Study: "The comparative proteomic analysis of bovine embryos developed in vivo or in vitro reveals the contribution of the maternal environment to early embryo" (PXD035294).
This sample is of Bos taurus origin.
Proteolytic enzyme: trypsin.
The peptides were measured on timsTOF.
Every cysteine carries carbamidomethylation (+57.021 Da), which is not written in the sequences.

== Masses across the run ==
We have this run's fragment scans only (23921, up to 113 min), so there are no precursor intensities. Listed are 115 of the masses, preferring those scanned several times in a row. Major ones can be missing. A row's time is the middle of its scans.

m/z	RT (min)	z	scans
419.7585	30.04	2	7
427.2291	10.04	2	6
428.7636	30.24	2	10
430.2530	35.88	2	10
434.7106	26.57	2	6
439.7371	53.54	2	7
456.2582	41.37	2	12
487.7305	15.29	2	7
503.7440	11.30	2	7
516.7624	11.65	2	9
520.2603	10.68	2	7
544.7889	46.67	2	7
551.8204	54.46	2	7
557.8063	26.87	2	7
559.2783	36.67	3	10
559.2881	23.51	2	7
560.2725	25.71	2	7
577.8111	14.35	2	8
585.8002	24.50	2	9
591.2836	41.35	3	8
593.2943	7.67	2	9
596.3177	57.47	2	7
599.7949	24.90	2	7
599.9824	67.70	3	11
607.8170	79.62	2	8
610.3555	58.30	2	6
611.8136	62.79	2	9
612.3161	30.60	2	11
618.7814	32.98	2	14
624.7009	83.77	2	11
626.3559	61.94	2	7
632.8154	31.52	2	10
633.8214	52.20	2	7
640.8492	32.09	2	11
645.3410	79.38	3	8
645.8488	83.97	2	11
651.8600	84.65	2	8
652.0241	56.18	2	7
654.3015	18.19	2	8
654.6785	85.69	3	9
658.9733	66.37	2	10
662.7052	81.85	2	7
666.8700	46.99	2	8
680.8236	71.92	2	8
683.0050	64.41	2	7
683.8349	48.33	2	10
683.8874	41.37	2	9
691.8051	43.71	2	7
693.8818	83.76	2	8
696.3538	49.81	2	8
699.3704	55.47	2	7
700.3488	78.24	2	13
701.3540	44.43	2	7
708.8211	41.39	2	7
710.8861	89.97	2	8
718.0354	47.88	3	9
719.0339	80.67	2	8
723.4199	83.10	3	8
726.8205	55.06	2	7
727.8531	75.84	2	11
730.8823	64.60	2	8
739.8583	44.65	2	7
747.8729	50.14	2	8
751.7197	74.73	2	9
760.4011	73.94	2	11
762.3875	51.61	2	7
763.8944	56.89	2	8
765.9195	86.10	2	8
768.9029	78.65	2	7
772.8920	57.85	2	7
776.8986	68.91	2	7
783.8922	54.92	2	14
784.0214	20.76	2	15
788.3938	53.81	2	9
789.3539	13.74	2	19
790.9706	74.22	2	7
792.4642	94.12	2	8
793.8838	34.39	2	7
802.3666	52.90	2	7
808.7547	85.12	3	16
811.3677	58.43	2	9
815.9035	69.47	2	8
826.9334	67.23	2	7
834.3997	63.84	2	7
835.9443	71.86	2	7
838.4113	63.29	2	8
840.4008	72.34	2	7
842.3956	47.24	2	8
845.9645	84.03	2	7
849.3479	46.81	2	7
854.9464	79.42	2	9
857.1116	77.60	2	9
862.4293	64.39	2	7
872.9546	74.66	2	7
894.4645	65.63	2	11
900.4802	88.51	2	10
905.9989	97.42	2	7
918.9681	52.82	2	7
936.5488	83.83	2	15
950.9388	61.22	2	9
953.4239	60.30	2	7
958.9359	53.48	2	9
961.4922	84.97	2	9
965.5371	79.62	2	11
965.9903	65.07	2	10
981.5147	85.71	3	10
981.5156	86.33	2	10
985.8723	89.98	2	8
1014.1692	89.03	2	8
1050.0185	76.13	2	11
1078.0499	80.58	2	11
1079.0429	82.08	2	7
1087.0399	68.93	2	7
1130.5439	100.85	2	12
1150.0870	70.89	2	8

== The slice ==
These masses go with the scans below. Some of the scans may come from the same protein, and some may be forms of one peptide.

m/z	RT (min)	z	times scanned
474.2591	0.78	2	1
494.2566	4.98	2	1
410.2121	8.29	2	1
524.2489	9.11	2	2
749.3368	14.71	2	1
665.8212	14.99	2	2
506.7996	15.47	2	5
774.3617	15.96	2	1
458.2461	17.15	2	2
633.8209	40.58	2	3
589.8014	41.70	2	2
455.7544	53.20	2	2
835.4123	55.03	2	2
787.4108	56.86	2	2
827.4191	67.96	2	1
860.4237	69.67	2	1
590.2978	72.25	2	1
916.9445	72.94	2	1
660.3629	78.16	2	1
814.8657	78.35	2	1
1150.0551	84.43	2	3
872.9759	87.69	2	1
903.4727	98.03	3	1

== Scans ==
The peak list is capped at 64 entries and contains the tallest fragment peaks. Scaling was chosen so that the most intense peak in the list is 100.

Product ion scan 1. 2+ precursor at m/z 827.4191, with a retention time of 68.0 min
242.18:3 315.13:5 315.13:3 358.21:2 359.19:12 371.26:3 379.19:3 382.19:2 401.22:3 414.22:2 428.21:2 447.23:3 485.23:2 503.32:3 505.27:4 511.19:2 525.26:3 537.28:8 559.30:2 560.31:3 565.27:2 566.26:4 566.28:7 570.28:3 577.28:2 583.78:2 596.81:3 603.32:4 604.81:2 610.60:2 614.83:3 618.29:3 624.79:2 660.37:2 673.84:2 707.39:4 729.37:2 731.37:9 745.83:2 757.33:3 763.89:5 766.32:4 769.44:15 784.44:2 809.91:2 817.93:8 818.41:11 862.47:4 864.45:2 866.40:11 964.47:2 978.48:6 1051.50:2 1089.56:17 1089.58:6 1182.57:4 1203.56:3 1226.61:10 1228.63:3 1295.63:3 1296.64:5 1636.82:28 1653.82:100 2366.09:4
Sequences that fit:
1. EANIHPFIEMLPDK, high, 90%
From: ATP binding cassette subfamily B member 1 (ABCB1, A0A3Q1MB23)
Peaks accounted for:
242.18 3 ?
315.13 5 ?
315.13 3 b3
358.21 2 ?
359.19 12 y3
371.26 3 ?
379.19 3 ?
382.19 2 ?
401.22 3 ?
414.22 2 y7-H2O^2+
428.21 2 b4
447.23 3 ?
485.23 2 ?
503.32 3 ?
505.27 4 ?
511.19 2 ?
525.26 3 ?
537.28 8 a5
559.30 2 ?
560.31 3 ?
565.27 2 b5
566.26 4 ?
566.28 7 ?
570.28 3 ?
577.28 2 ?
583.78 2 ?
596.81 3 ?
603.32 4 y5
604.81 2 y10-H2O^2+
610.60 2 ?
614.83 3 ?
618.29 3 ?
624.79 2 ?
660.37 2 ?
673.84 2 ?
707.39 4 ?
729.37 2 ?
731.37 9 ?
745.83 2 ?
757.33 3 ?
763.89 5 ?
766.32 4 ?
769.44 15 ?
784.44 2 ?
809.91 2 ?
817.93 8 ?
818.41 11 precursor-H2O^2+
862.47 4 ?
864.45 2 ?
866.40 11 ?
964.47 2 ?
978.48 6 ?
1051.50 2 b9
1089.56 17 y9
1089.58 6 ?
1182.57 4 b10
1203.56 3 ?
1226.61 10 y10
1228.63 3 ?
1295.63 3 b11
1296.64 5 b11 isotope
1636.82 28 ?
1653.82 100 precursor
2366.09 4 ?

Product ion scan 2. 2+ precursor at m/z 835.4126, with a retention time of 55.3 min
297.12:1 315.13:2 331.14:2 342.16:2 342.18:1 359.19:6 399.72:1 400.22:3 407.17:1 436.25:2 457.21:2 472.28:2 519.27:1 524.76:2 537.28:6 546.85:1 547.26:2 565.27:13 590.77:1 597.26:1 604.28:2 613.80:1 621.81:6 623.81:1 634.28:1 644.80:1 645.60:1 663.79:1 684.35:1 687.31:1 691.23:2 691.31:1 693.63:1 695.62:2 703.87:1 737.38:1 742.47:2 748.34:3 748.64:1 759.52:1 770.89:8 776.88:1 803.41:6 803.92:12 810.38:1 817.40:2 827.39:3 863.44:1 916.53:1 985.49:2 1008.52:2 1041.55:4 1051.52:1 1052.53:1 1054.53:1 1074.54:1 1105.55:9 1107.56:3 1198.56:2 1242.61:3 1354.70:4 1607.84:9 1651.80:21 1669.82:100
Against scan 1, this peptide measures about 15.99 Da heavier. Recurring here: scan 1's b3, b5, b9 and y3. Shifted by that mass: that scan's b10 to 1198.56, y9 to 1105.55, y10 to 1242.61.
Sequences that fit:
1. EANIHPFIEM[Oxidation]LPDK, very high, 99%
From: ATP binding cassette subfamily B member 1 (ABCB1, A0A3Q1MB23)
Peaks accounted for:
297.12 1 b3-H2O
315.13 2 b3
331.14 2 ?
342.16 2 y3-NH3
342.18 1 ?
359.19 6 y3
399.72 1 ?
400.22 3 ?
407.17 1 ?
436.25 2 ?
457.21 2 ?
472.28 2 y4
519.27 1 ?
524.76 2 ?
537.28 6 a5
546.85 1 ?
547.26 2 b5-H2O
565.27 13 b5
590.77 1 b10-H2O^2+
597.26 1 ?
604.28 2 ?
613.80 1 ?
621.81 6 y10^2+
623.81 1 ?
634.28 1 ?
644.80 1 ?
645.60 1 ?
663.79 1 ?
684.35 1 y6-CH4SO
687.31 1 ?
691.23 2 ?
691.31 1 ?
693.63 1 ?
695.62 2 ?
703.87 1 ?
737.38 1 ?
742.47 2 ?
748.34 3 y6
748.64 1 ?
759.52 1 ?
770.89 8 y13^2+
776.88 1 ?
803.41 6 precursor-CH4SO^2+
803.92 12 ?
810.38 1 ?
817.40 2 ?
827.39 3 ?
863.44 1 ?
916.53 1 ?
985.49 2 ?
1008.52 2 y8
1041.55 4 y9-CH4SO
1051.52 1 b9
1052.53 1 b9 isotope
1054.53 1 ?
1074.54 1 ?
1105.55 9 y9
1107.56 3 ?
1198.56 2 b10
1242.61 3 y10
1354.70 4 ?
1607.84 9 ?
1651.80 21 ?
1669.82 100 precursor

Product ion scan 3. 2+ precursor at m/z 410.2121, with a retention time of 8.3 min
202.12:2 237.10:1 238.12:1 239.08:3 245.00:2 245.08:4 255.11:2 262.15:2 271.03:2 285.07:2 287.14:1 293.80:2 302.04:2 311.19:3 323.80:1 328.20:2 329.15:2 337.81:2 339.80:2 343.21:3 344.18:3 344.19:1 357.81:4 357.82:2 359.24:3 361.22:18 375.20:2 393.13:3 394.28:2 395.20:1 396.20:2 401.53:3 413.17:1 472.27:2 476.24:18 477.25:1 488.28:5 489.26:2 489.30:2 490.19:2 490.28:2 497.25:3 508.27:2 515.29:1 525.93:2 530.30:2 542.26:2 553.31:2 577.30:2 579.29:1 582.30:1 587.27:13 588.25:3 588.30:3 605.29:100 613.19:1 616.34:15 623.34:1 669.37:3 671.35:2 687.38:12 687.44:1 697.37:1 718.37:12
Sequences that fit:
1. TIEDVSR, very high, 99%
From: E3 ubiquitin-protein ligase UHRF (UHRF2, F1MFX7)
Peaks accounted for:
202.12 2 ?
237.10 1 ?
238.12 1 ?
239.08 3 ?
245.00 2 ?
245.08 4 ?
255.11 2 ?
262.15 2 y2
271.03 2 ?
285.07 2 ?
287.14 1 ?
293.80 2 ?
302.04 2 ?
311.19 3 ?
323.80 1 ?
328.20 2 ?
329.15 2 ?
337.81 2 ?
339.80 2 ?
343.21 3 y3-H2O
344.18 3 b3
344.19 1 y3-NH3
357.81 4 ?
357.82 2 ?
359.24 3 ?
361.22 18 y3
375.20 2 ?
393.13 3 ?
394.28 2 ?
395.20 1 ?
396.20 2 ?
401.53 3 ?
413.17 1 ?
472.27 2 ?
476.24 18 y4
477.25 1 ?
488.28 5 ?
489.26 2 ?
489.30 2 ?
490.19 2 ?
490.28 2 ?
497.25 3 ?
508.27 2 ?
515.29 1 ?
525.93 2 ?
530.30 2 ?
542.26 2 ?
553.31 2 ?
577.30 2 ?
579.29 1 ?
582.30 1 ?
587.27 13 y5-H2O
588.25 3 y5-NH3
588.30 3 ?
605.29 100 y5
613.19 1 ?
616.34 15 ?
623.34 1 ?
669.37 3 ?
671.35 2 ?
687.38 12 ?
687.44 1 ?
697.37 1 ?
718.37 12 y6

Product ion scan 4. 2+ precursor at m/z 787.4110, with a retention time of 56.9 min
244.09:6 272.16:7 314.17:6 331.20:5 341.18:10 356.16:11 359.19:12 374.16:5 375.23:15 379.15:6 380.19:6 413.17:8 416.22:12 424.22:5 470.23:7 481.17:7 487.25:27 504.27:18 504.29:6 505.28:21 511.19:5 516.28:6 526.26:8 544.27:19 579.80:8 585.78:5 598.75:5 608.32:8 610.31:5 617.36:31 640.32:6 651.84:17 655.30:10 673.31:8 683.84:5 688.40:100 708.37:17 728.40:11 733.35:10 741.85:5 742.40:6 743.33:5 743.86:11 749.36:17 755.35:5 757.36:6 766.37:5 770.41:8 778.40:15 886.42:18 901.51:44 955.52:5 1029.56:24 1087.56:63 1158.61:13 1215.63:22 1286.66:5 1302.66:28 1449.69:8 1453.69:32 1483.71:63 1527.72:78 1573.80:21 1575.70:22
Sequences that fit:
1. SALSGAGENVALESLR, very high, 99%
From: Kinesin-like protein KIF14 (KIF14, A0AAA9SLN8)
Peaks accounted for:
244.09 6 ?
272.16 7 b3
314.17 6 internal ALE
331.20 5 a4
341.18 10 b4-H2O
356.16 11 ?
359.19 12 b4
374.16 5 ?
375.23 15 y3
379.15 6 ?
380.19 6 ?
413.17 8 ?
416.22 12 b5
424.22 5 ?
470.23 7 ?
481.17 7 ?
487.25 27 b6
504.27 18 y4
504.29 6 ?
505.28 21 ?
511.19 5 ?
516.28 6 a7
526.26 8 b7-H2O
544.27 19 b7
579.80 8 y11^2+
585.78 5 ?
598.75 5 ?
608.32 8 y12^2+
610.31 5 ?
617.36 31 y5
640.32 6 ?
651.84 17 y13^2+
655.30 10 b8-H2O
673.31 8 b8
683.84 5 ?
688.40 100 y6
708.37 17 y14^2+
728.40 11 ?
733.35 10 ?
741.85 5 ?
742.40 6 ?
743.33 5 ?
743.86 11 ?
749.36 17 ?
755.35 5 ?
757.36 6 ?
766.37 5 ?
770.41 8 ?
778.40 15 precursor-H2O^2+
886.42 18 b10
901.51 44 y8
955.52 5 ?
1029.56 24 ?
1087.56 63 y10
1158.61 13 y11
1215.63 22 y12
1286.66 5 ?
1302.66 28 y13
1449.69 8 ?
1453.69 32 ?
1483.71 63 ?
1527.72 78 ?
1573.80 21 precursor
1575.70 22 ?

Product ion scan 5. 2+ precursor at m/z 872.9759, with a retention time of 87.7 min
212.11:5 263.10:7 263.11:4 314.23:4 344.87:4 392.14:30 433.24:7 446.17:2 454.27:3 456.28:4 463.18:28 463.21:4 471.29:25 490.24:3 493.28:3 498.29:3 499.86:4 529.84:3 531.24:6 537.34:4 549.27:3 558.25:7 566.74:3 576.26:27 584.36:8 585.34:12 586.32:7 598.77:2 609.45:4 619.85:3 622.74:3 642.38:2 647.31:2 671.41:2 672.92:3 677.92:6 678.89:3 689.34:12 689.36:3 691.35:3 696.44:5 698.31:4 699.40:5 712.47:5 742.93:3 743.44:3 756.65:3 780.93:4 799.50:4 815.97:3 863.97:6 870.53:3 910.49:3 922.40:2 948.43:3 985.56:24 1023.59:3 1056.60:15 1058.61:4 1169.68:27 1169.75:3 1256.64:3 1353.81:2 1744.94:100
Sequences that fit:
1. DFEALLADASKLPNLK, very high, 99%
From: Poly [ADP-ribose] polymerase (PARP16, A0A3Q1M0E5)
Peaks accounted for:
212.11 5 ?
263.10 7 b2
263.11 4 ?
314.23 4 ?
344.87 4 ?
392.14 30 b3
433.24 7 ?
446.17 2 ?
454.27 3 y4-NH3
456.28 4 ?
463.18 28 b4
463.21 4 ?
471.29 25 y4
490.24 3 ?
493.28 3 y9^2+
498.29 3 ?
499.86 4 ?
529.84 3 ?
531.24 6 ?
537.34 4 ?
549.27 3 ?
558.25 7 b5-H2O
566.74 3 ?
576.26 27 b5
584.36 8 y5
585.34 12 y11^2+
586.32 7 ?
598.77 2 ?
609.45 4 ?
619.85 3 ?
622.74 3 ?
642.38 2 ?
647.31 2 ?
671.41 2 ?
672.92 3 ?
677.92 6 ?
678.89 3 ?
689.34 12 b6
689.36 3 ?
691.35 3 ?
696.44 5 ?
698.31 4 ?
699.40 5 ?
712.47 5 y6
742.93 3 ?
743.44 3 ?
756.65 3 ?
780.93 4 ?
799.50 4 y7
815.97 3 ?
863.97 6 precursor-H2O^2+
870.53 3 y8
910.49 3 ?
922.40 2 ?
948.43 3 ?
985.56 24 y9
1023.59 3 ?
1056.60 15 y10
1058.61 4 ?
1169.68 27 y11
1169.75 3 ?
1256.64 3 b12-H2O
1353.81 2 y13
1744.94 100 precursor

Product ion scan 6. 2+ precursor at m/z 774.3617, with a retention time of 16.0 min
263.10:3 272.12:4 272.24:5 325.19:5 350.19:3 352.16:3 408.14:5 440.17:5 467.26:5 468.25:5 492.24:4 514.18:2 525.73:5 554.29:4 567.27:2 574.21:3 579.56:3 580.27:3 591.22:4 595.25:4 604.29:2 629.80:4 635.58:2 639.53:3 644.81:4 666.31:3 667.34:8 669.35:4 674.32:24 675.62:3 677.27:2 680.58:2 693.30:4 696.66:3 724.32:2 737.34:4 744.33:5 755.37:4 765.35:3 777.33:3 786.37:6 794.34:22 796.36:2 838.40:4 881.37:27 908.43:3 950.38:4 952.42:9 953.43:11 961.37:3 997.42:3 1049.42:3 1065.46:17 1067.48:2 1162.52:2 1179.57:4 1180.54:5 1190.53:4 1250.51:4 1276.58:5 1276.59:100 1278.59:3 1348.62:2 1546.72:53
Sequences that fit:
1. AEAPLNASTSDQSEK, very high, 99%
From: Hypoxia up-regulated protein 1 (HYOU1, A0A3Q1MJM1)
Peaks accounted for:
263.10 3 ?
272.12 4 b3
272.24 5 ?
325.19 5 ?
350.19 3 ?
352.16 3 ?
408.14 5 ?
440.17 5 ?
467.26 5 ?
468.25 5 ?
492.24 4 ?
514.18 2 ?
525.73 5 ?
554.29 4 ?
567.27 2 ?
574.21 3 ?
579.56 3 ?
580.27 3 ?
591.22 4 ?
595.25 4 ?
604.29 2 ?
629.80 4 y12-H2O^2+
635.58 2 ?
639.53 3 ?
644.81 4 ?
666.31 3 ?
667.34 8 b7
669.35 4 ?
674.32 24 y13^2+
675.62 3 ?
677.27 2 ?
680.58 2 ?
693.30 4 y6
696.66 3 ?
724.32 2 ?
737.34 4 b8-NH3
744.33 5 ?
755.37 4 ?
765.35 3 precursor-H2O^2+
777.33 3 y7-NH3
786.37 6 ?
794.34 22 y7
796.36 2 ?
838.40 4 b9-NH3
881.37 27 y8
908.43 3 ?
950.38 4 ?
952.42 9 y9
953.43 11 ?
961.37 3 ?
997.42 3 ?
1049.42 3 ?
1065.46 17 ?
1067.48 2 ?
1162.52 2 y11-NH3
1179.57 4 ?
1180.54 5 ?
1190.53 4 ?
1250.51 4 ?
1276.58 5 ?
1276.59 100 y12
1278.59 3 ?
1348.62 2 ?
1546.72 53 ?

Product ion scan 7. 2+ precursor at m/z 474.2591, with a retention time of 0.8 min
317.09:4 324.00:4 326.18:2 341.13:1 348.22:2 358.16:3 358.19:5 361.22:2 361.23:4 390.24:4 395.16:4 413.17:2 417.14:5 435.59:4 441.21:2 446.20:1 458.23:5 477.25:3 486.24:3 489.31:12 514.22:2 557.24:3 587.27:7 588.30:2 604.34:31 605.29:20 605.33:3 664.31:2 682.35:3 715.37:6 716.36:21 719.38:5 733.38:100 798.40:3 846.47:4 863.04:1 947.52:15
Against scan 3, the neutral mass is about 128.09 Da heavier. Moved by the same mass: scan 3's y2 to 390.24 (y3 here), y3 to 489.31 (y4 here), y4 to 604.34 (y5 here), y5 to 733.38 (y6 here), y6 to 846.47 (y7 here).
Sequences that fit:
1. TIEDVSRK, very high, 99%
From: E3 ubiquitin-protein ligase UHRF (UHRF2, F1MFX7)
Peaks accounted for:
317.09 4 ?
324.00 4 ?
326.18 2 ?
341.13 1 ?
348.22 2 ?
358.16 3 internal IED
358.19 5 y6-H2O^2+
361.22 2 ?
361.23 4 ?
390.24 4 y3
395.16 4 ?
413.17 2 ?
417.14 5 ?
435.59 4 ?
441.21 2 ?
446.20 1 ?
458.23 5 internal DVSR
477.25 3 ?
486.24 3 ?
489.31 12 y4
514.22 2 ?
557.24 3 ?
587.27 7 ?
588.30 2 ?
604.34 31 y5
605.29 20 ?
605.33 3 ?
664.31 2 ?
682.35 3 ?
715.37 6 y6-H2O
716.36 21 y6-NH3
719.38 5 ?
733.38 100 y6
798.40 3 ?
846.47 4 y7
863.04 1 ?
947.52 15 ?

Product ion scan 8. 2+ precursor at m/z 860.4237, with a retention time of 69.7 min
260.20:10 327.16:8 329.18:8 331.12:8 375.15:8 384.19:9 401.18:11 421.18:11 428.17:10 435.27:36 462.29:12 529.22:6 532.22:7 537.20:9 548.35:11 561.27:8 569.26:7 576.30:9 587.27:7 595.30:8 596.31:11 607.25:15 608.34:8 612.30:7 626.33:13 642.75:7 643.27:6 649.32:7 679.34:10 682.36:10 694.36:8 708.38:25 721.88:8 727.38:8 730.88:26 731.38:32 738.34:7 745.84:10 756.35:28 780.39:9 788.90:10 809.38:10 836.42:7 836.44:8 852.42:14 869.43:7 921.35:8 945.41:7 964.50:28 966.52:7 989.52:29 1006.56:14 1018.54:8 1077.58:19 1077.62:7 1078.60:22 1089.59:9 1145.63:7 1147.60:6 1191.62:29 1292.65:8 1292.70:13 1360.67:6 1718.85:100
Sequences that fit:
1. GSDPATNIQQCLFLR, very high, 99%
From: E3 ubiquitin-protein ligase TRIM32 (TRIM32, F6RLZ6)
Peaks accounted for:
260.20 10 ?
327.16 8 ?
329.18 8 internal TNI
331.12 8 ?
375.15 8 ?
384.19 9 ?
401.18 11 ?
421.18 11 internal CLF
428.17 10 b5
435.27 36 y3
462.29 12 ?
529.22 6 b6
532.22 7 ?
537.20 9 ?
548.35 11 y4
561.27 8 ?
569.26 7 ?
576.30 9 ?
587.27 7 ?
595.30 8 ?
596.31 11 y9^2+
607.25 15 ?
608.34 8 ?
612.30 7 ?
626.33 13 ?
642.75 7 ?
643.27 6 b7
649.32 7 ?
679.34 10 ?
682.36 10 y11^2+
694.36 8 ?
708.38 25 y5
721.88 8 y12-H2O^2+
727.38 8 ?
730.88 26 y12^2+
731.38 32 y12^2+ isotope
738.34 7 b8-H2O
745.84 10 ?
756.35 28 b8
780.39 9 ?
788.90 10 ?
809.38 10 ?
836.42 7 ?
836.44 8 y6
852.42 14 ?
869.43 7 ?
921.35 8 ?
945.41 7 ?
964.50 28 y7
966.52 7 ?
989.52 29 ?
1006.56 14 ?
1018.54 8 ?
1077.58 19 y8
1077.62 7 ?
1078.60 22 ?
1089.59 9 ?
1145.63 7 ?
1147.60 6 ?
1191.62 29 y9
1292.65 8 y10
1292.70 13 ?
1360.67 6 ?
1718.85 100 ?

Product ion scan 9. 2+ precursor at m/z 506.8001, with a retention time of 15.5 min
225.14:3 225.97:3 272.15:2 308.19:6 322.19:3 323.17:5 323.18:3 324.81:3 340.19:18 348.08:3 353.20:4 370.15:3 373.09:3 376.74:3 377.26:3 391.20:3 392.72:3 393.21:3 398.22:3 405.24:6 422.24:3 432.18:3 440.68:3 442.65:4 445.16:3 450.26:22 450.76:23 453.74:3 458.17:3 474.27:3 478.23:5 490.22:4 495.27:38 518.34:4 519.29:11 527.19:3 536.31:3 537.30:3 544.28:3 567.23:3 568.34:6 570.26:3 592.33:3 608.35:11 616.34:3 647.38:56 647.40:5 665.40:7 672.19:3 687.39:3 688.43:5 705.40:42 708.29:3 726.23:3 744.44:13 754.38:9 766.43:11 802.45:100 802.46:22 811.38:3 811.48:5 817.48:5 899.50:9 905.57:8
Sequences that fit:
1. IPPPLPNKH, very high, 99%
From: Creatine kinase U-type, mitochondrial (CKMT1, Q9TTK8)
Peaks accounted for:
225.14 3 ?
225.97 3 ?
272.15 2 ?
308.19 6 b3
322.19 3 ?
323.17 5 ?
323.18 3 ?
324.81 3 ?
340.19 18 internal PNK
348.08 3 ?
353.20 4 y6^2+
370.15 3 ?
373.09 3 ?
376.74 3 ?
377.26 3 ?
391.20 3 ?
392.72 3 ?
393.21 3 y7-NH3^2+
398.22 3 y3
405.24 6 b4
422.24 3 internal PLPN
432.18 3 ?
440.68 3 ?
442.65 4 ?
445.16 3 ?
450.26 22 y8^2+
450.76 23 y8^2+ isotope
453.74 3 ?
458.17 3 ?
474.27 3 ?
478.23 5 y4-NH3
490.22 4 ?
495.27 38 y4
518.34 4 b5
519.29 11 internal PPLPN
527.19 3 ?
536.31 3 ?
537.30 3 ?
544.28 3 ?
567.23 3 ?
568.34 6 ?
570.26 3 ?
592.33 3 ?
608.35 11 y5
616.34 3 internal PPPLPN
647.38 56 internal PPLPNK
647.40 5 ?
665.40 7 ?
672.19 3 ?
687.39 3 ?
688.43 5 ?
705.40 42 y6
708.29 3 ?
726.23 3 ?
744.44 13 ?
754.38 9 ?
766.43 11 ?
802.45 100 ?
802.46 22 y7
811.38 3 ?
811.48 5 ?
817.48 5 ?
899.50 9 y8
905.57 8 ?

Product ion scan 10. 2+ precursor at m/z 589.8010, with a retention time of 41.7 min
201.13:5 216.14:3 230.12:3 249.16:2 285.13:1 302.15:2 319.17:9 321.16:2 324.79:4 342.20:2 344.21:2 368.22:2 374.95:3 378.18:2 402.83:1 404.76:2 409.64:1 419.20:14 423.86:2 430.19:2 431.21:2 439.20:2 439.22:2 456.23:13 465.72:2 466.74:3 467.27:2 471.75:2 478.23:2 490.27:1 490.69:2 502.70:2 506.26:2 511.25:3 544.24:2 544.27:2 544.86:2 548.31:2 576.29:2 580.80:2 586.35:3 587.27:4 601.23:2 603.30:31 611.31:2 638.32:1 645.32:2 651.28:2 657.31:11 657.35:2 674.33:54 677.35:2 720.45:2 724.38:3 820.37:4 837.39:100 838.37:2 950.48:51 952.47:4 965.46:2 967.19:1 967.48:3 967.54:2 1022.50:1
Sequences that fit:
1. DLIYAFHGSR, very high, 99%
From: Poly [ADP-ribose] polymerase (PARP16, A0A3Q1M0E5)
Peaks accounted for:
201.13 5 a2
216.14 3 ?
230.12 3 ?
249.16 2 ?
285.13 1 ?
302.15 2 y5^2+
319.17 9 y3
321.16 2 ?
324.79 4 ?
342.20 2 b3
344.21 2 ?
368.22 2 ?
374.95 3 ?
378.18 2 ?
402.83 1 ?
404.76 2 ?
409.64 1 ?
419.20 14 y7^2+
423.86 2 ?
430.19 2 ?
431.21 2 ?
439.20 2 y4-NH3
439.22 2 ?
456.23 13 y4
465.72 2 ?
466.74 3 y8-H2O^2+
467.27 2 ?
471.75 2 ?
478.23 2 ?
490.27 1 ?
490.69 2 ?
502.70 2 ?
506.26 2 ?
511.25 3 ?
544.24 2 ?
544.27 2 ?
544.86 2 ?
548.31 2 a5
576.29 2 b5
580.80 2 precursor-H2O^2+
586.35 3 ?
587.27 4 ?
601.23 2 ?
603.30 31 y5
611.31 2 ?
638.32 1 ?
645.32 2 ?
651.28 2 ?
657.31 11 y6-NH3
657.35 2 ?
674.33 54 y6
677.35 2 ?
720.45 2 ?
724.38 3 ?
820.37 4 y7-NH3
837.39 100 y7
838.37 2 ?
950.48 51 y8
952.47 4 ?
965.46 2 ?
967.19 1 ?
967.48 3 ?
967.54 2 ?
1022.50 1 ?

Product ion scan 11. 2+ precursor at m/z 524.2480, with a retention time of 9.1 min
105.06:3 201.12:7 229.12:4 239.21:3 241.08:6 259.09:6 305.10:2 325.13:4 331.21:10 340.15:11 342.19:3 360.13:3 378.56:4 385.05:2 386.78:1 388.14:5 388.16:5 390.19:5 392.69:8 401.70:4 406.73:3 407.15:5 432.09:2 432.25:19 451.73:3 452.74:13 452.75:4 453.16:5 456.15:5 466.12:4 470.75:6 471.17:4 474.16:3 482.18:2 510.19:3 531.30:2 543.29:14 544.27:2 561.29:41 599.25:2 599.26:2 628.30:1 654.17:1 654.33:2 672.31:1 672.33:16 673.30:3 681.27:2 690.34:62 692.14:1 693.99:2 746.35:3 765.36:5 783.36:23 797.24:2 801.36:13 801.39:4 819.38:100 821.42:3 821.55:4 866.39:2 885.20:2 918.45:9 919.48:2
Sequences that fit:
1. EVEEETGVR, very high, 99%
From: Hypoxia up-regulated protein 1 (HYOU1, A0A3Q1MJM1)
Peaks accounted for:
105.06 3 ?
201.12 7 a2
229.12 4 b2
239.21 3 ?
241.08 6 internal EE-H2O
259.09 6 internal EE
305.10 2 ?
325.13 4 ?
331.21 10 y3
340.15 11 b3-H2O
342.19 3 ?
360.13 3 ?
378.56 4 ?
385.05 2 ?
386.78 1 ?
388.14 5 internal EEE
388.16 5 ?
390.19 5 ?
392.69 8 ?
401.70 4 ?
406.73 3 ?
407.15 5 ?
432.09 2 ?
432.25 19 y4
451.73 3 ?
452.74 13 ?
452.75 4 ?
453.16 5 ?
456.15 5 ?
466.12 4 ?
470.75 6 ?
471.17 4 ?
474.16 3 ?
482.18 2 ?
510.19 3 ?
531.30 2 ?
543.29 14 y5-H2O
544.27 2 y5-NH3
561.29 41 y5
599.25 2 ?
599.26 2 ?
628.30 1 ?
654.17 1 ?
654.33 2 ?
672.31 1 ?
672.33 16 y6-H2O
673.30 3 y6-NH3
681.27 2 ?
690.34 62 y6
692.14 1 ?
693.99 2 ?
746.35 3 ?
765.36 5 ?
783.36 23 ?
797.24 2 ?
801.36 13 y7-H2O
801.39 4 ?
819.38 100 y7
821.42 3 ?
821.55 4 ?
866.39 2 ?
885.20 2 ?
918.45 9 y8
919.48 2 ?

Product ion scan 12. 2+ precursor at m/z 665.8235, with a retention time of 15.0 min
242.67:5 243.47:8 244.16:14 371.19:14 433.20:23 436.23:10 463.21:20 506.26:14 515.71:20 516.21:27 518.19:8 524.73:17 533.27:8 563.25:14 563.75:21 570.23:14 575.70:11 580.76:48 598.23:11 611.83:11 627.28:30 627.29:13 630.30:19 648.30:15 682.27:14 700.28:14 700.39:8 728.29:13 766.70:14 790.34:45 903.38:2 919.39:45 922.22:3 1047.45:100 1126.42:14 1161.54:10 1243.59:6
Sequences that fit:
1. AVLQEYGHEER, very high, 99%
From: E3 ubiquitin-protein ligase TRIM32 (TRIM32, F6RLZ6)
Peaks accounted for:
242.67 5 ?
243.47 8 ?
244.16 14 ?
371.19 14 internal LQE
433.20 23 y3
436.23 10 ?
463.21 20 ?
506.26 14 ?
515.71 20 y8-NH3^2+
516.21 27 ?
518.19 8 ?
524.73 17 ?
533.27 8 ?
563.25 14 ?
563.75 21 ?
570.23 14 ?
575.70 11 ?
580.76 48 y9^2+
598.23 11 ?
611.83 11 ?
627.28 30 y5
627.29 13 ?
630.30 19 y10^2+
648.30 15 ?
682.27 14 ?
700.28 14 ?
700.39 8 ?
728.29 13 ?
766.70 14 ?
790.34 45 y6
903.38 2 ?
919.39 45 y7
922.22 3 ?
1047.45 100 y8
1126.42 14 ?
1161.54 10 ?
1243.59 6 ?

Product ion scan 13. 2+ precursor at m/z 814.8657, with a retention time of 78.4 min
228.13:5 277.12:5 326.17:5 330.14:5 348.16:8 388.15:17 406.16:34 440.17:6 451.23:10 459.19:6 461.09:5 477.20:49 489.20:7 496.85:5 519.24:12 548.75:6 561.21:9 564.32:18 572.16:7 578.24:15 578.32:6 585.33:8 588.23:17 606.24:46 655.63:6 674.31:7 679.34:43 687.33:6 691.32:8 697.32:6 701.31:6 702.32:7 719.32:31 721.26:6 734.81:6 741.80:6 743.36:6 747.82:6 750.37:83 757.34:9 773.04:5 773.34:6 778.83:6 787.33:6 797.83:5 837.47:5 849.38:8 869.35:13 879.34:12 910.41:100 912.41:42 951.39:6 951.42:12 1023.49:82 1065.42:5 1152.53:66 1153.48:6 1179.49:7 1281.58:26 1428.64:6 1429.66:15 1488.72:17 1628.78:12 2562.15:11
Sequences that fit:
1. AEFEELCADLFER, very high, 99%
From: Hypoxia up-regulated protein 1 (HYOU1, A0A3Q1MJM1)
Peaks accounted for:
228.13 5 ?
277.12 5 internal EF
326.17 5 ?
330.14 5 b3-H2O
348.16 8 b3
388.15 17 internal EFE-H2O
406.16 34 internal EFE
440.17 6 ?
451.23 10 y3
459.19 6 b4-H2O
461.09 5 ?
477.20 49 b4
489.20 7 ?
496.85 5 ?
519.24 12 internal FEEL
548.75 6 ?
561.21 9 ?
564.32 18 y4
572.16 7 ?
578.24 15 a5
578.32 6 ?
585.33 8 ?
588.23 17 b5-H2O
606.24 46 b5
655.63 6 ?
674.31 7 ?
679.34 43 y5
687.33 6 ?
691.32 8 a6
697.32 6 ?
701.31 6 b6-H2O
702.32 7 ?
719.32 31 b6
721.26 6 ?
734.81 6 ?
741.80 6 ?
743.36 6 ?
747.82 6 ?
750.37 83 y6
757.34 9 ?
773.04 5 ?
773.34 6 ?
778.83 6 ?
787.33 6 ?
797.83 5 ?
837.47 5 ?
849.38 8 ?
869.35 13 ?
879.34 12 b7
910.41 100 y7
912.41 42 ?
951.39 6 ?
951.42 12 ?
1023.49 82 y8
1065.42 5 b9
1152.53 66 y9
1153.48 6 ?
1179.49 7 ?
1281.58 26 y10
1428.64 6 y11
1429.66 15 ?
1488.72 17 ?
1628.78 12 ?
2562.15 11 ?

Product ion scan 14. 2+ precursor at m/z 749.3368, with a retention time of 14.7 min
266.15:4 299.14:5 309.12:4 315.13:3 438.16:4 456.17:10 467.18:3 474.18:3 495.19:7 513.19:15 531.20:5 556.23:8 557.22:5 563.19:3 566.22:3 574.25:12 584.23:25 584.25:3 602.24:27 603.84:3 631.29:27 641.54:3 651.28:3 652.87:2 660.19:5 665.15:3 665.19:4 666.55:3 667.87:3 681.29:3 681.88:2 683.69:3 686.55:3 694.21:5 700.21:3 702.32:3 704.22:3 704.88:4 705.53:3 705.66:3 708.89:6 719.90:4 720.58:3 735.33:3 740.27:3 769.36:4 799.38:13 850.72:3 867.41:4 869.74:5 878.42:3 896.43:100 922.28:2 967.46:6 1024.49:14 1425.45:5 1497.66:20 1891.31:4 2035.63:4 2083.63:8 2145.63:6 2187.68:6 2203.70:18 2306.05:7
Sequences that fit:
1. EAGSEGAPPAPEEEK, high, 90%
From: Hypoxia up-regulated protein 1 (HYOU1, A0A3Q1MJM1)
Peaks accounted for:
266.15 4 ?
299.14 5 ?
309.12 4 ?
315.13 3 ?
438.16 4 ?
456.17 10 b5-H2O
467.18 3 ?
474.18 3 b5
495.19 7 ?
513.19 15 b6-H2O
531.20 5 b6
556.23 8 ?
557.22 5 ?
563.19 3 ?
566.22 3 ?
574.25 12 a7
584.23 25 b7-H2O
584.25 3 ?
602.24 27 b7
603.84 3 ?
631.29 27 y5
641.54 3 ?
651.28 3 ?
652.87 2 ?
660.19 5 ?
665.15 3 ?
665.19 4 ?
666.55 3 ?
667.87 3 ?
681.29 3 b8-H2O
681.88 2 ?
683.69 3 ?
686.55 3 ?
694.21 5 ?
700.21 3 ?
702.32 3 y6
704.22 3 ?
704.88 4 ?
705.53 3 ?
705.66 3 ?
708.89 6 ?
719.90 4 ?
720.58 3 ?
735.33 3 ?
740.27 3 ?
769.36 4 ?
799.38 13 y7
850.72 3 ?
867.41 4 ?
869.74 5 ?
878.42 3 y8-H2O
896.43 100 y8
922.28 2 ?
967.46 6 y9
1024.49 14 y10
1425.45 5 ?
1497.66 20 precursor
1891.31 4 ?
2035.63 4 ?
2083.63 8 ?
2145.63 6 ?
2187.68 6 ?
2203.70 18 ?
2306.05 7 ?

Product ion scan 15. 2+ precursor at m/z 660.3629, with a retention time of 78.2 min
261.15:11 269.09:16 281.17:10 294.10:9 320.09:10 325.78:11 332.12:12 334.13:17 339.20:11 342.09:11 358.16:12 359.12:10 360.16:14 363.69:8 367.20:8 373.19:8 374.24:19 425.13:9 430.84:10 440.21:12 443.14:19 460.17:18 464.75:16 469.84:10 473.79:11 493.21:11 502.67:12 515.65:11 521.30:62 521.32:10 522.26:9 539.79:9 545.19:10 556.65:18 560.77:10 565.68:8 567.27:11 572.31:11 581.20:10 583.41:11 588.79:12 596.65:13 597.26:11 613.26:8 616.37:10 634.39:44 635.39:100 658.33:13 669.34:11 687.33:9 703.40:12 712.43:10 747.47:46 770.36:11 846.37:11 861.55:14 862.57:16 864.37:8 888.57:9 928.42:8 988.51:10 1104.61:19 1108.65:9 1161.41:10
Sequences that fit:
1. TNDELLLFLNK, very high, 99%
From: A-kinase anchoring protein 11 (AKAP11, F1N388)
Peaks accounted for:
261.15 11 y2
269.09 16 ?
281.17 10 ?
294.10 9 ?
320.09 10 ?
325.78 11 ?
332.12 12 ?
334.13 17 ?
339.20 11 ?
342.09 11 ?
358.16 12 ?
359.12 10 ?
360.16 14 ?
363.69 8 ?
367.20 8 ?
373.19 8 ?
374.24 19 y3
425.13 9 ?
430.84 10 ?
440.21 12 ?
443.14 19 b4-NH3
460.17 18 b4
464.75 16 ?
469.84 10 ?
473.79 11 ?
493.21 11 ?
502.67 12 ?
515.65 11 ?
521.30 62 y4
521.32 10 ?
522.26 9 ?
539.79 9 ?
545.19 10 ?
556.65 18 ?
560.77 10 ?
565.68 8 ?
567.27 11 ?
572.31 11 ?
581.20 10 ?
583.41 11 ?
588.79 12 ?
596.65 13 ?
597.26 11 ?
613.26 8 ?
616.37 10 ?
634.39 44 y5
635.39 100 ?
658.33 13 ?
669.34 11 ?
687.33 9 ?
703.40 12 ?
712.43 10 ?
747.47 46 y6
770.36 11 ?
846.37 11 ?
861.55 14 ?
862.57 16 ?
864.37 8 ?
888.57 9 ?
928.42 8 ?
988.51 10 ?
1104.61 19 y9
1108.65 9 ?
1161.41 10 ?

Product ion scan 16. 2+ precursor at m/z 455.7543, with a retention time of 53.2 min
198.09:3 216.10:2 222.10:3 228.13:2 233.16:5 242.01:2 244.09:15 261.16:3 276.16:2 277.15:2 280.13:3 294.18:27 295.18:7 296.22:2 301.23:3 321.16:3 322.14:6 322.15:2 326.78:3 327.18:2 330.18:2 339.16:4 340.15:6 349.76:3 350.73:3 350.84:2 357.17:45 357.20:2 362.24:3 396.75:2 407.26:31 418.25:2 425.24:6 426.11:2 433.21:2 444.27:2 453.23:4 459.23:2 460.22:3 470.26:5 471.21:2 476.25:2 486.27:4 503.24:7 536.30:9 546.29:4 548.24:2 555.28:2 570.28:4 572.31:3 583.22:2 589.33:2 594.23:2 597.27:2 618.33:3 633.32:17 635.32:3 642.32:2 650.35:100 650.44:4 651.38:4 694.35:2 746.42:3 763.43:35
Sequences that fit:
1. FINEIFK, very high, 99%
From: E3 ubiquitin-protein ligase UHRF (UHRF2, F1MFX7)
Peaks accounted for:
198.09 3 ?
216.10 2 internal NE-CO
222.10 3 ?
228.13 2 internal IN
233.16 5 a2
242.01 2 ?
244.09 15 internal NE
261.16 3 ?
276.16 2 ?
277.15 2 y2-NH3
280.13 3 ?
294.18 27 y2
295.18 7 ?
296.22 2 ?
301.23 3 ?
321.16 3 ?
322.14 6 ?
322.15 2 ?
326.78 3 ?
327.18 2 ?
330.18 2 ?
339.16 4 internal INE-H2O
340.15 6 ?
349.76 3 ?
350.73 3 ?
350.84 2 ?
357.17 45 internal INE
357.20 2 ?
362.24 3 ?
396.75 2 ?
407.26 31 y3
418.25 2 ?
425.24 6 ?
426.11 2 ?
433.21 2 ?
444.27 2 ?
453.23 4 ?
459.23 2 ?
460.22 3 ?
470.26 5 internal INEI
471.21 2 ?
476.25 2 ?
486.27 4 ?
503.24 7 ?
536.30 9 y4
546.29 4 ?
548.24 2 ?
555.28 2 ?
570.28 4 ?
572.31 3 ?
583.22 2 ?
589.33 2 ?
594.23 2 ?
597.27 2 ?
618.33 3 ?
633.32 17 y5-NH3
635.32 3 ?
642.32 2 ?
650.35 100 y5
650.44 4 ?
651.38 4 ?
694.35 2 ?
746.42 3 ?
763.43 35 y6

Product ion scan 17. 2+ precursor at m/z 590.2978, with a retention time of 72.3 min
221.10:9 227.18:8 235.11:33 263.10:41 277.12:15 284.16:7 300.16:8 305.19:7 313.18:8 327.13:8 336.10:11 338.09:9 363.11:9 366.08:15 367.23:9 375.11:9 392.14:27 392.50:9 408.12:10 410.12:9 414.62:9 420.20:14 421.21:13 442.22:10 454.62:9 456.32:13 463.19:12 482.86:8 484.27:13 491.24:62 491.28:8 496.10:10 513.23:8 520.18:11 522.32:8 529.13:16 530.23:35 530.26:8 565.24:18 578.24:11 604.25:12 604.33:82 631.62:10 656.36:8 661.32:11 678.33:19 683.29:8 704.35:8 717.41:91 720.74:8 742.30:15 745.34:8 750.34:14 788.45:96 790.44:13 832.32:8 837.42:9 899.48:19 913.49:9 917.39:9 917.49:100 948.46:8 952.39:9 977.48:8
Compared with scan 5, the neutral mass is about 565.36 Da lighter. Shared peaks include scan 5's b2 and b3. Moved by the same mass: that scan's y9 to 420.20 (y4 here), y10 to 491.24 (y5 here), y11 to 604.33 (y6 here), y13 to 788.45 (y8 here).
Sequences that fit:
1. DFEALLADASK, very high, 99%
From: Poly [ADP-ribose] polymerase (PARP16, A0A3Q1M0E5)
Peaks accounted for:
221.10 9 ?
227.18 8 ?
235.11 33 a2
263.10 41 b2
277.12 15 internal FE
284.16 7 ?
300.16 8 internal LAD
305.19 7 ?
313.18 8 ?
327.13 8 ?
336.10 11 ?
338.09 9 ?
363.11 9 ?
366.08 15 ?
367.23 9 ?
375.11 9 ?
392.14 27 b3
392.50 9 ?
408.12 10 ?
410.12 9 ?
414.62 9 ?
420.20 14 y4
421.21 13 ?
442.22 10 ?
454.62 9 ?
456.32 13 ?
463.19 12 ?
482.86 8 ?
484.27 13 ?
491.24 62 y5
491.28 8 ?
496.10 10 ?
513.23 8 ?
520.18 11 ?
522.32 8 ?
529.13 16 ?
530.23 35 ?
530.26 8 ?
565.24 18 ?
578.24 11 ?
604.25 12 ?
604.33 82 y6
631.62 10 ?
656.36 8 ?
661.32 11 ?
678.33 19 ?
683.29 8 ?
704.35 8 ?
717.41 91 y7
720.74 8 ?
742.30 15 ?
745.34 8 ?
750.34 14 ?
788.45 96 y8
790.44 13 ?
832.32 8 ?
837.42 9 ?
899.48 19 y9-H2O
913.49 9 ?
917.39 9 ?
917.49 100 y9
948.46 8 ?
952.39 9 ?
977.48 8 ?

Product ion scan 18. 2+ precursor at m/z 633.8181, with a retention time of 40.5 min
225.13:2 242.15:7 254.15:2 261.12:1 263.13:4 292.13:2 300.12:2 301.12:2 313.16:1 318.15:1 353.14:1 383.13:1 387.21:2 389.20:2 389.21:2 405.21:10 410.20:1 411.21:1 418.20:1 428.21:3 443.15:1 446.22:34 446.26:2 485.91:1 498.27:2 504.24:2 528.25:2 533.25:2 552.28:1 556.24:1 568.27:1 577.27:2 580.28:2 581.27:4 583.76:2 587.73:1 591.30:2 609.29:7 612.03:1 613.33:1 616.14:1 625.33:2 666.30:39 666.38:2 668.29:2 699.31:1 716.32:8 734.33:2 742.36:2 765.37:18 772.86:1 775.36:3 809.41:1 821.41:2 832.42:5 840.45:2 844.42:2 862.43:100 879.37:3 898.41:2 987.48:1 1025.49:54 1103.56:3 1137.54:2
Sequences that fit:
1. LQYPVGYPSDK, very high, 99%
From: E3 ubiquitin-protein ligase UHRF (UHRF2, F1MFX7)
Peaks accounted for:
225.13 2 b2-NH3
242.15 7 b2
254.15 2 internal PVG
261.12 1 internal YP
263.13 4 ?
292.13 2 internal QY
300.12 2 internal PSD
301.12 2 ?
313.16 1 ?
318.15 1 internal GYP
353.14 1 ?
383.13 1 ?
387.21 2 b3-H2O
389.20 2 ?
389.21 2 ?
405.21 10 b3
410.20 1 ?
411.21 1 ?
418.20 1 ?
428.21 3 y4-H2O
443.15 1 ?
446.22 34 y4
446.26 2 ?
485.91 1 ?
498.27 2 ?
504.24 2 y9-H2O^2+
528.25 2 ?
533.25 2 ?
552.28 1 ?
556.24 1 ?
568.27 1 y10-H2O^2+
577.27 2 ?
580.28 2 ?
581.27 4 ?
583.76 2 ?
587.73 1 ?
591.30 2 ?
609.29 7 y5
612.03 1 ?
613.33 1 ?
616.14 1 ?
625.33 2 ?
666.30 39 y6
666.38 2 ?
668.29 2 ?
699.31 1 ?
716.32 8 ?
734.33 2 ?
742.36 2 ?
765.37 18 y7
772.86 1 ?
775.36 3 ?
809.41 1 ?
821.41 2 b7
832.42 5 ?
840.45 2 ?
844.42 2 y8-H2O
862.43 100 y8
879.37 3 ?
898.41 2 ?
987.48 1 b9-H2O
1025.49 54 y9
1103.56 3 ?
1137.54 2 ?

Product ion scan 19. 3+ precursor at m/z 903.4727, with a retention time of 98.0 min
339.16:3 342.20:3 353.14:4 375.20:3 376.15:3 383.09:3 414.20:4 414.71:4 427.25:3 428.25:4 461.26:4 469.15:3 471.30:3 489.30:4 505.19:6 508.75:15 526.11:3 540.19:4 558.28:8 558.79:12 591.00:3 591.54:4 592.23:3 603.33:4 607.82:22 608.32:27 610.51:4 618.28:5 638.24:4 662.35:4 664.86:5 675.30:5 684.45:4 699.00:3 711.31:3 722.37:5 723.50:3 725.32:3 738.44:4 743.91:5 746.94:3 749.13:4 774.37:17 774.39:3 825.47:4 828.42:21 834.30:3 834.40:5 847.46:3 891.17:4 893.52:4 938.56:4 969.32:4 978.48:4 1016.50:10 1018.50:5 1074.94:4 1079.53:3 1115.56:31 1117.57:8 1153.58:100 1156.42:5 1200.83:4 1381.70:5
Sequences that fit:
1. M[Oxidation]VEEIGVELVVLDLPDLPEDQLAR, high, 90%
From: Hypoxia up-regulated protein 1 (HYOU1, A0A3Q1MJM1)
Peaks accounted for:
339.16 3 ?
342.20 3 internal VEL
353.14 4 ?
375.20 3 ?
376.15 3 b3
383.09 3 ?
414.20 4 ?
414.71 4 y7^2+
427.25 3 ?
428.25 4 ?
461.26 4 ?
469.15 3 ?
471.30 3 ?
489.30 4 ?
505.19 6 b4
508.75 15 ?
526.11 3 ?
540.19 4 ?
558.28 8 ?
558.79 12 ?
591.00 3 ?
591.54 4 ?
592.23 3 ?
603.33 4 ?
607.82 22 ?
608.32 27 ?
610.51 4 ?
618.28 5 b5
638.24 4 ?
662.35 4 ?
664.86 5 ?
675.30 5 b6
684.45 4 ?
699.00 3 ?
711.31 3 ?
722.37 5 ?
723.50 3 ?
725.32 3 ?
738.44 4 ?
743.91 5 ?
746.94 3 ?
749.13 4 ?
774.37 17 b7
774.39 3 ?
825.47 4 ?
828.42 21 y7
834.30 3 ?
834.40 5 ?
847.46 3 ?
891.17 4 ?
893.52 4 ?
938.56 4 ?
969.32 4 ?
978.48 4 ?
1016.50 10 b9
1018.50 5 ?
1074.94 4 ?
1079.53 3 ?
1115.56 31 b10
1117.57 8 ?
1153.58 100 y10
1156.42 5 ?
1200.83 4 ?
1381.70 5 y12

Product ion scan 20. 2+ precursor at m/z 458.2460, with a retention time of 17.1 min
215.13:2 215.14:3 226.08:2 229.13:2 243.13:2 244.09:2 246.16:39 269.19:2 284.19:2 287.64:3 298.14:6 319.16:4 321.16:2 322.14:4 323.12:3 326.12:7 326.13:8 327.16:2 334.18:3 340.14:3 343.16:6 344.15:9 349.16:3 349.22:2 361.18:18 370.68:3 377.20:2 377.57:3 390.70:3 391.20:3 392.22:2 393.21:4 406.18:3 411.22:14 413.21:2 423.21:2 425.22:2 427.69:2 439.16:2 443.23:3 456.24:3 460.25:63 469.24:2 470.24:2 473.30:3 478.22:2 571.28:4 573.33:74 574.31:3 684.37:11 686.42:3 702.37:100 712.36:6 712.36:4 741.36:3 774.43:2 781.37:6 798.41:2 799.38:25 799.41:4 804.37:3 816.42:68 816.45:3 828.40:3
Sequences that fit:
1. VNELVDAR, very high, 99%
From: E3 ubiquitin-protein ligase UHRF (UHRF2, F1MFX7)
Peaks accounted for:
215.13 2 ?
215.14 3 ?
226.08 2 internal NE-H2O
229.13 2 ?
243.13 2 internal EL
244.09 2 internal NE
246.16 39 y2
269.19 2 ?
284.19 2 ?
287.64 3 ?
298.14 6 ?
319.16 4 ?
321.16 2 ?
322.14 4 ?
323.12 3 ?
326.12 7 ?
326.13 8 b3-NH3
327.16 2 ?
334.18 3 ?
340.14 3 ?
343.16 6 b3
344.15 9 y3-NH3
349.16 3 ?
349.22 2 ?
361.18 18 y3
370.68 3 ?
377.20 2 ?
377.57 3 ?
390.70 3 ?
391.20 3 ?
392.22 2 ?
393.21 4 ?
406.18 3 ?
411.22 14 ?
413.21 2 ?
423.21 2 ?
425.22 2 ?
427.69 2 ?
439.16 2 ?
443.23 3 y4-NH3
456.24 3 b4
460.25 63 y4
469.24 2 ?
470.24 2 ?
473.30 3 ?
478.22 2 ?
571.28 4 ?
573.33 74 y5
574.31 3 ?
684.37 11 y6-H2O
686.42 3 ?
702.37 100 y6
712.36 6 ?
712.36 4 ?
741.36 3 ?
774.43 2 ?
781.37 6 ?
798.41 2 y7-H2O
799.38 25 y7-NH3
799.41 4 ?
804.37 3 ?
816.42 68 y7
816.45 3 ?
828.40 3 ?

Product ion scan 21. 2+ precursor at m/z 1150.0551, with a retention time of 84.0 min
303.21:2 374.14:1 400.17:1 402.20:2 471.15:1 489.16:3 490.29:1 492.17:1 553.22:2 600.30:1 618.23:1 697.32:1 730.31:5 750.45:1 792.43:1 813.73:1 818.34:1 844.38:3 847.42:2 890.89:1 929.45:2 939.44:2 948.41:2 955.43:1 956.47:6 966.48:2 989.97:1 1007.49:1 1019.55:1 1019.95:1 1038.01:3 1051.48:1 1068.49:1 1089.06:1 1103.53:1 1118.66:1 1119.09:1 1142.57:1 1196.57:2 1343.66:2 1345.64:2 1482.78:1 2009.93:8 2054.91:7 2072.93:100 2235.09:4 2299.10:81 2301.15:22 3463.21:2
Sequences that fit:
1. LIPEM[Oxidation]DQIFTEVEM[Oxidation]TTLEK, high, 90%
From: Hypoxia up-regulated protein 1 (HYOU1, A0A3Q1MJM1)
Peaks accounted for:
303.21 2 ?
374.14 1 internal PEM[Oxidation]
400.17 1 ?
402.20 2 ?
471.15 1 ?
489.16 3 internal PEM[Oxidation]D
490.29 1 y4
492.17 1 ?
553.22 2 ?
600.30 1 b5
618.23 1 ?
697.32 1 b6-H2O
730.31 5 internal PEM[Oxidation]DQI
750.45 1 ?
792.43 1 ?
813.73 1 ?
818.34 1 ?
844.38 3 ?
847.42 2 ?
890.89 1 ?
929.45 2 ?
939.44 2 b8-NH3
948.41 2 ?
955.43 1 ?
956.47 6 b8
966.48 2 y8
989.97 1 ?
1007.49 1 ?
1019.55 1 ?
1019.95 1 ?
1038.01 3 ?
1051.48 1 ?
1068.49 1 ?
1089.06 1 ?
1103.53 1 b9
1118.66 1 ?
1119.09 1 ?
1142.57 1 ?
1196.57 2 y10
1343.66 2 y11
1345.64 2 ?
1482.78 1 ?
2009.93 8 ?
2054.91 7 y17-H2O
2072.93 100 y17
2235.09 4 ?
2299.10 81 precursor
2301.15 22 ?
3463.21 2 ?

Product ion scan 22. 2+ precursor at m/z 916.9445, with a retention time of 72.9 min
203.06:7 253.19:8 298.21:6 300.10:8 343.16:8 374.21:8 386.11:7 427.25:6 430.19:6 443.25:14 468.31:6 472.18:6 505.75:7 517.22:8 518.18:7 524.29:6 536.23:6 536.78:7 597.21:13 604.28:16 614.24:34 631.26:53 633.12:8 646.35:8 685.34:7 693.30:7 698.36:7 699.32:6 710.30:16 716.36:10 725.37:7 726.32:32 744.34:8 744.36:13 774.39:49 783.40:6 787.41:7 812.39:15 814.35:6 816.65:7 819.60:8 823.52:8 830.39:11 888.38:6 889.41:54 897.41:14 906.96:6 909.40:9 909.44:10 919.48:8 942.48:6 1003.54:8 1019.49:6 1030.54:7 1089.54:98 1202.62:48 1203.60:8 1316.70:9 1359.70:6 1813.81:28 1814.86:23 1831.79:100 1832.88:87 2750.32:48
Sequences that fit:
1. NSDSNLLSLDGLDNEVK, high, 90%
From: Trafficking protein particle complex subunit 8 (TRAPPC8, A0A3Q1N5L8)
Peaks accounted for:
203.06 7 ?
253.19 8 ?
298.21 6 ?
300.10 8 ?
343.16 8 internal LDN
374.21 8 ?
386.11 7 ?
427.25 6 ?
430.19 6 internal DSNL
443.25 14 ?
468.31 6 ?
472.18 6 ?
505.75 7 ?
517.22 8 ?
518.18 7 b5
524.29 6 ?
536.23 6 ?
536.78 7 ?
597.21 13 ?
604.28 16 y5
614.24 34 b6-NH3
631.26 53 b6
633.12 8 ?
646.35 8 ?
685.34 7 ?
693.30 7 ?
698.36 7 ?
699.32 6 ?
710.30 16 ?
716.36 10 a7
725.37 7 ?
726.32 32 ?
744.34 8 ?
744.36 13 b7
774.39 49 y7
783.40 6 ?
787.41 7 ?
812.39 15 ?
814.35 6 b8-NH3
816.65 7 ?
819.60 8 ?
823.52 8 ?
830.39 11 ?
888.38 6 ?
889.41 54 y8
897.41 14 ?
906.96 6 ?
909.40 9 ?
909.44 10 ?
919.48 8 ?
942.48 6 ?
1003.54 8 ?
1019.49 6 ?
1030.54 7 ?
1089.54 98 y10
1202.62 48 y11
1203.60 8 ?
1316.70 9 ?
1359.70 6 ?
1813.81 28 ?
1814.86 23 ?
1831.79 100 ?
1832.88 87 precursor
2750.32 48 ?

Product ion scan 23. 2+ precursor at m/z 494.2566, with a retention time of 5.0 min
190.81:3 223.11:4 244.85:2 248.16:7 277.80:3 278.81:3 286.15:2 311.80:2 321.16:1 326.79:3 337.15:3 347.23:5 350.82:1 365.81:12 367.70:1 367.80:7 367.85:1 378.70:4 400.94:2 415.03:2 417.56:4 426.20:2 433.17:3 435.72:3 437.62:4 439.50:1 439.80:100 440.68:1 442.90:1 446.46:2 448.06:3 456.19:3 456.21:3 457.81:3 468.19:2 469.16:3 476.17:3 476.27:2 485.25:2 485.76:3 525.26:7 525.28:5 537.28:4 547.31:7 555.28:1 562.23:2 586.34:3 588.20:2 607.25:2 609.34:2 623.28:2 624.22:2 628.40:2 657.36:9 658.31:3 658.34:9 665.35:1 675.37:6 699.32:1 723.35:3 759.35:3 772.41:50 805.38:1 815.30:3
Sequences that fit:
1. QSPQAEVTK, very high, 99%
From: Kinesin-like protein KIF14 (KIF14, A0AAA9SLN8)
Peaks accounted for:
190.81 3 ?
223.11 4 ?
244.85 2 ?
248.16 7 y2
277.80 3 ?
278.81 3 ?
286.15 2 ?
311.80 2 ?
321.16 1 ?
326.79 3 ?
337.15 3 ?
347.23 5 y3
350.82 1 ?
365.81 12 ?
367.70 1 ?
367.80 7 ?
367.85 1 ?
378.70 4 ?
400.94 2 ?
415.03 2 ?
417.56 4 ?
426.20 2 internal PQAE
433.17 3 ?
435.72 3 ?
437.62 4 ?
439.50 1 ?
439.80 100 ?
440.68 1 ?
442.90 1 ?
446.46 2 ?
448.06 3 ?
456.19 3 ?
456.21 3 ?
457.81 3 ?
468.19 2 ?
469.16 3 ?
476.17 3 ?
476.27 2 y4
485.25 2 precursor-H2O^2+
485.76 3 ?
525.26 7 ?
525.28 5 ?
537.28 4 ?
547.31 7 y5
555.28 1 ?
562.23 2 ?
586.34 3 ?
588.20 2 ?
607.25 2 ?
609.34 2 ?
623.28 2 b6-H2O
624.22 2 ?
628.40 2 ?
657.36 9 y6-H2O
658.31 3 ?
658.34 9 y6-NH3
665.35 1 ?
675.37 6 y6
699.32 1 ?
723.35 3 ?
759.35 3 ?
772.41 50 y7
805.38 1 ?
815.30 3 ?

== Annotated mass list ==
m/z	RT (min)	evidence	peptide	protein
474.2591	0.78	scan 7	TIEDVSRK	UHRF2
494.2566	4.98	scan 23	QSPQAEVTK	KIF14
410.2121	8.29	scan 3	TIEDVSR	UHRF2
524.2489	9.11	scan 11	EVEEETGVR	HYOU1
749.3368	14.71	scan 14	EAGSEGAPPAPEEEK	HYOU1
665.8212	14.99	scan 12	AVLQEYGHEER	TRIM32
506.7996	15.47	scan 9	IPPPLPNKH	CKMT1
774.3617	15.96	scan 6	AEAPLNASTSDQSEK	HYOU1
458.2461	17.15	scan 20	VNELVDAR	UHRF2
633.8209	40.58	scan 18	LQYPVGYPSDK	UHRF2
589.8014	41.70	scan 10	DLIYAFHGSR	PARP16
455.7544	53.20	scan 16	FINEIFK	UHRF2
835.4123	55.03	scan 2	EANIHPFIEM[Oxidation]LPDK	ABCB1
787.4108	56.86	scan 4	SALSGAGENVALESLR	KIF14
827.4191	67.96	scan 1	EANIHPFIEMLPDK	ABCB1
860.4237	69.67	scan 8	GSDPATNIQQCLFLR	TRIM32
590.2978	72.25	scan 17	DFEALLADASK	PARP16
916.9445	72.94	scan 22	NSDSNLLSLDGLDNEVK	TRAPPC8
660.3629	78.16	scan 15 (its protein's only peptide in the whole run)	TNDELLLFLNK	AKAP11 (rests on one peptide)
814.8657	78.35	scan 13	AEFEELCADLFER	HYOU1
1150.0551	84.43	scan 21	LIPEM[Oxidation]DQIFTEVEM[Oxidation]TTLEK	HYOU1
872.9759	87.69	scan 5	DFEALLADASKLPNLK	PARP16
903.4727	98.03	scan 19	M[Oxidation]VEEIGVELVVLDLPDLPEDQLAR	HYOU1

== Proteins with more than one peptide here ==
- Scans 3, 7, 16, 18 and 20: 5 peptides of E3 ubiquitin-protein ligase UHRF (UHRF2, F1MFX7). These scans cover residues 15-22, 130-137, 302-308 and 636-646 of its 802 residues.
- Scans 4 and 23: 2 peptides of Kinesin-like protein KIF14 (KIF14, A0AAA9SLN8). These scans cover residues 189-204 and 1434-1442 of its 1640 residues.
- Scans 5, 10 and 17: 3 peptides of Poly [ADP-ribose] polymerase (PARP16, A0A3Q1M0E5). These scans cover residues 118-133 and 210-219 of its 386 residues.
- Scans 6, 11, 13, 14, 19 and 21: 6 peptides of Hypoxia up-regulated protein 1 (HYOU1, A0A3Q1MJM1). These scans cover residues 393-405, 499-507, 718-732, 742-765, 888-906 and 973-987 of its 1049 residues.
- Scans 8 and 12: 2 peptides of E3 ubiquitin-protein ligase TRIM32 (TRIM32, F6RLZ6). These scans cover residues 226-236 and 388-402 of its 696 residues.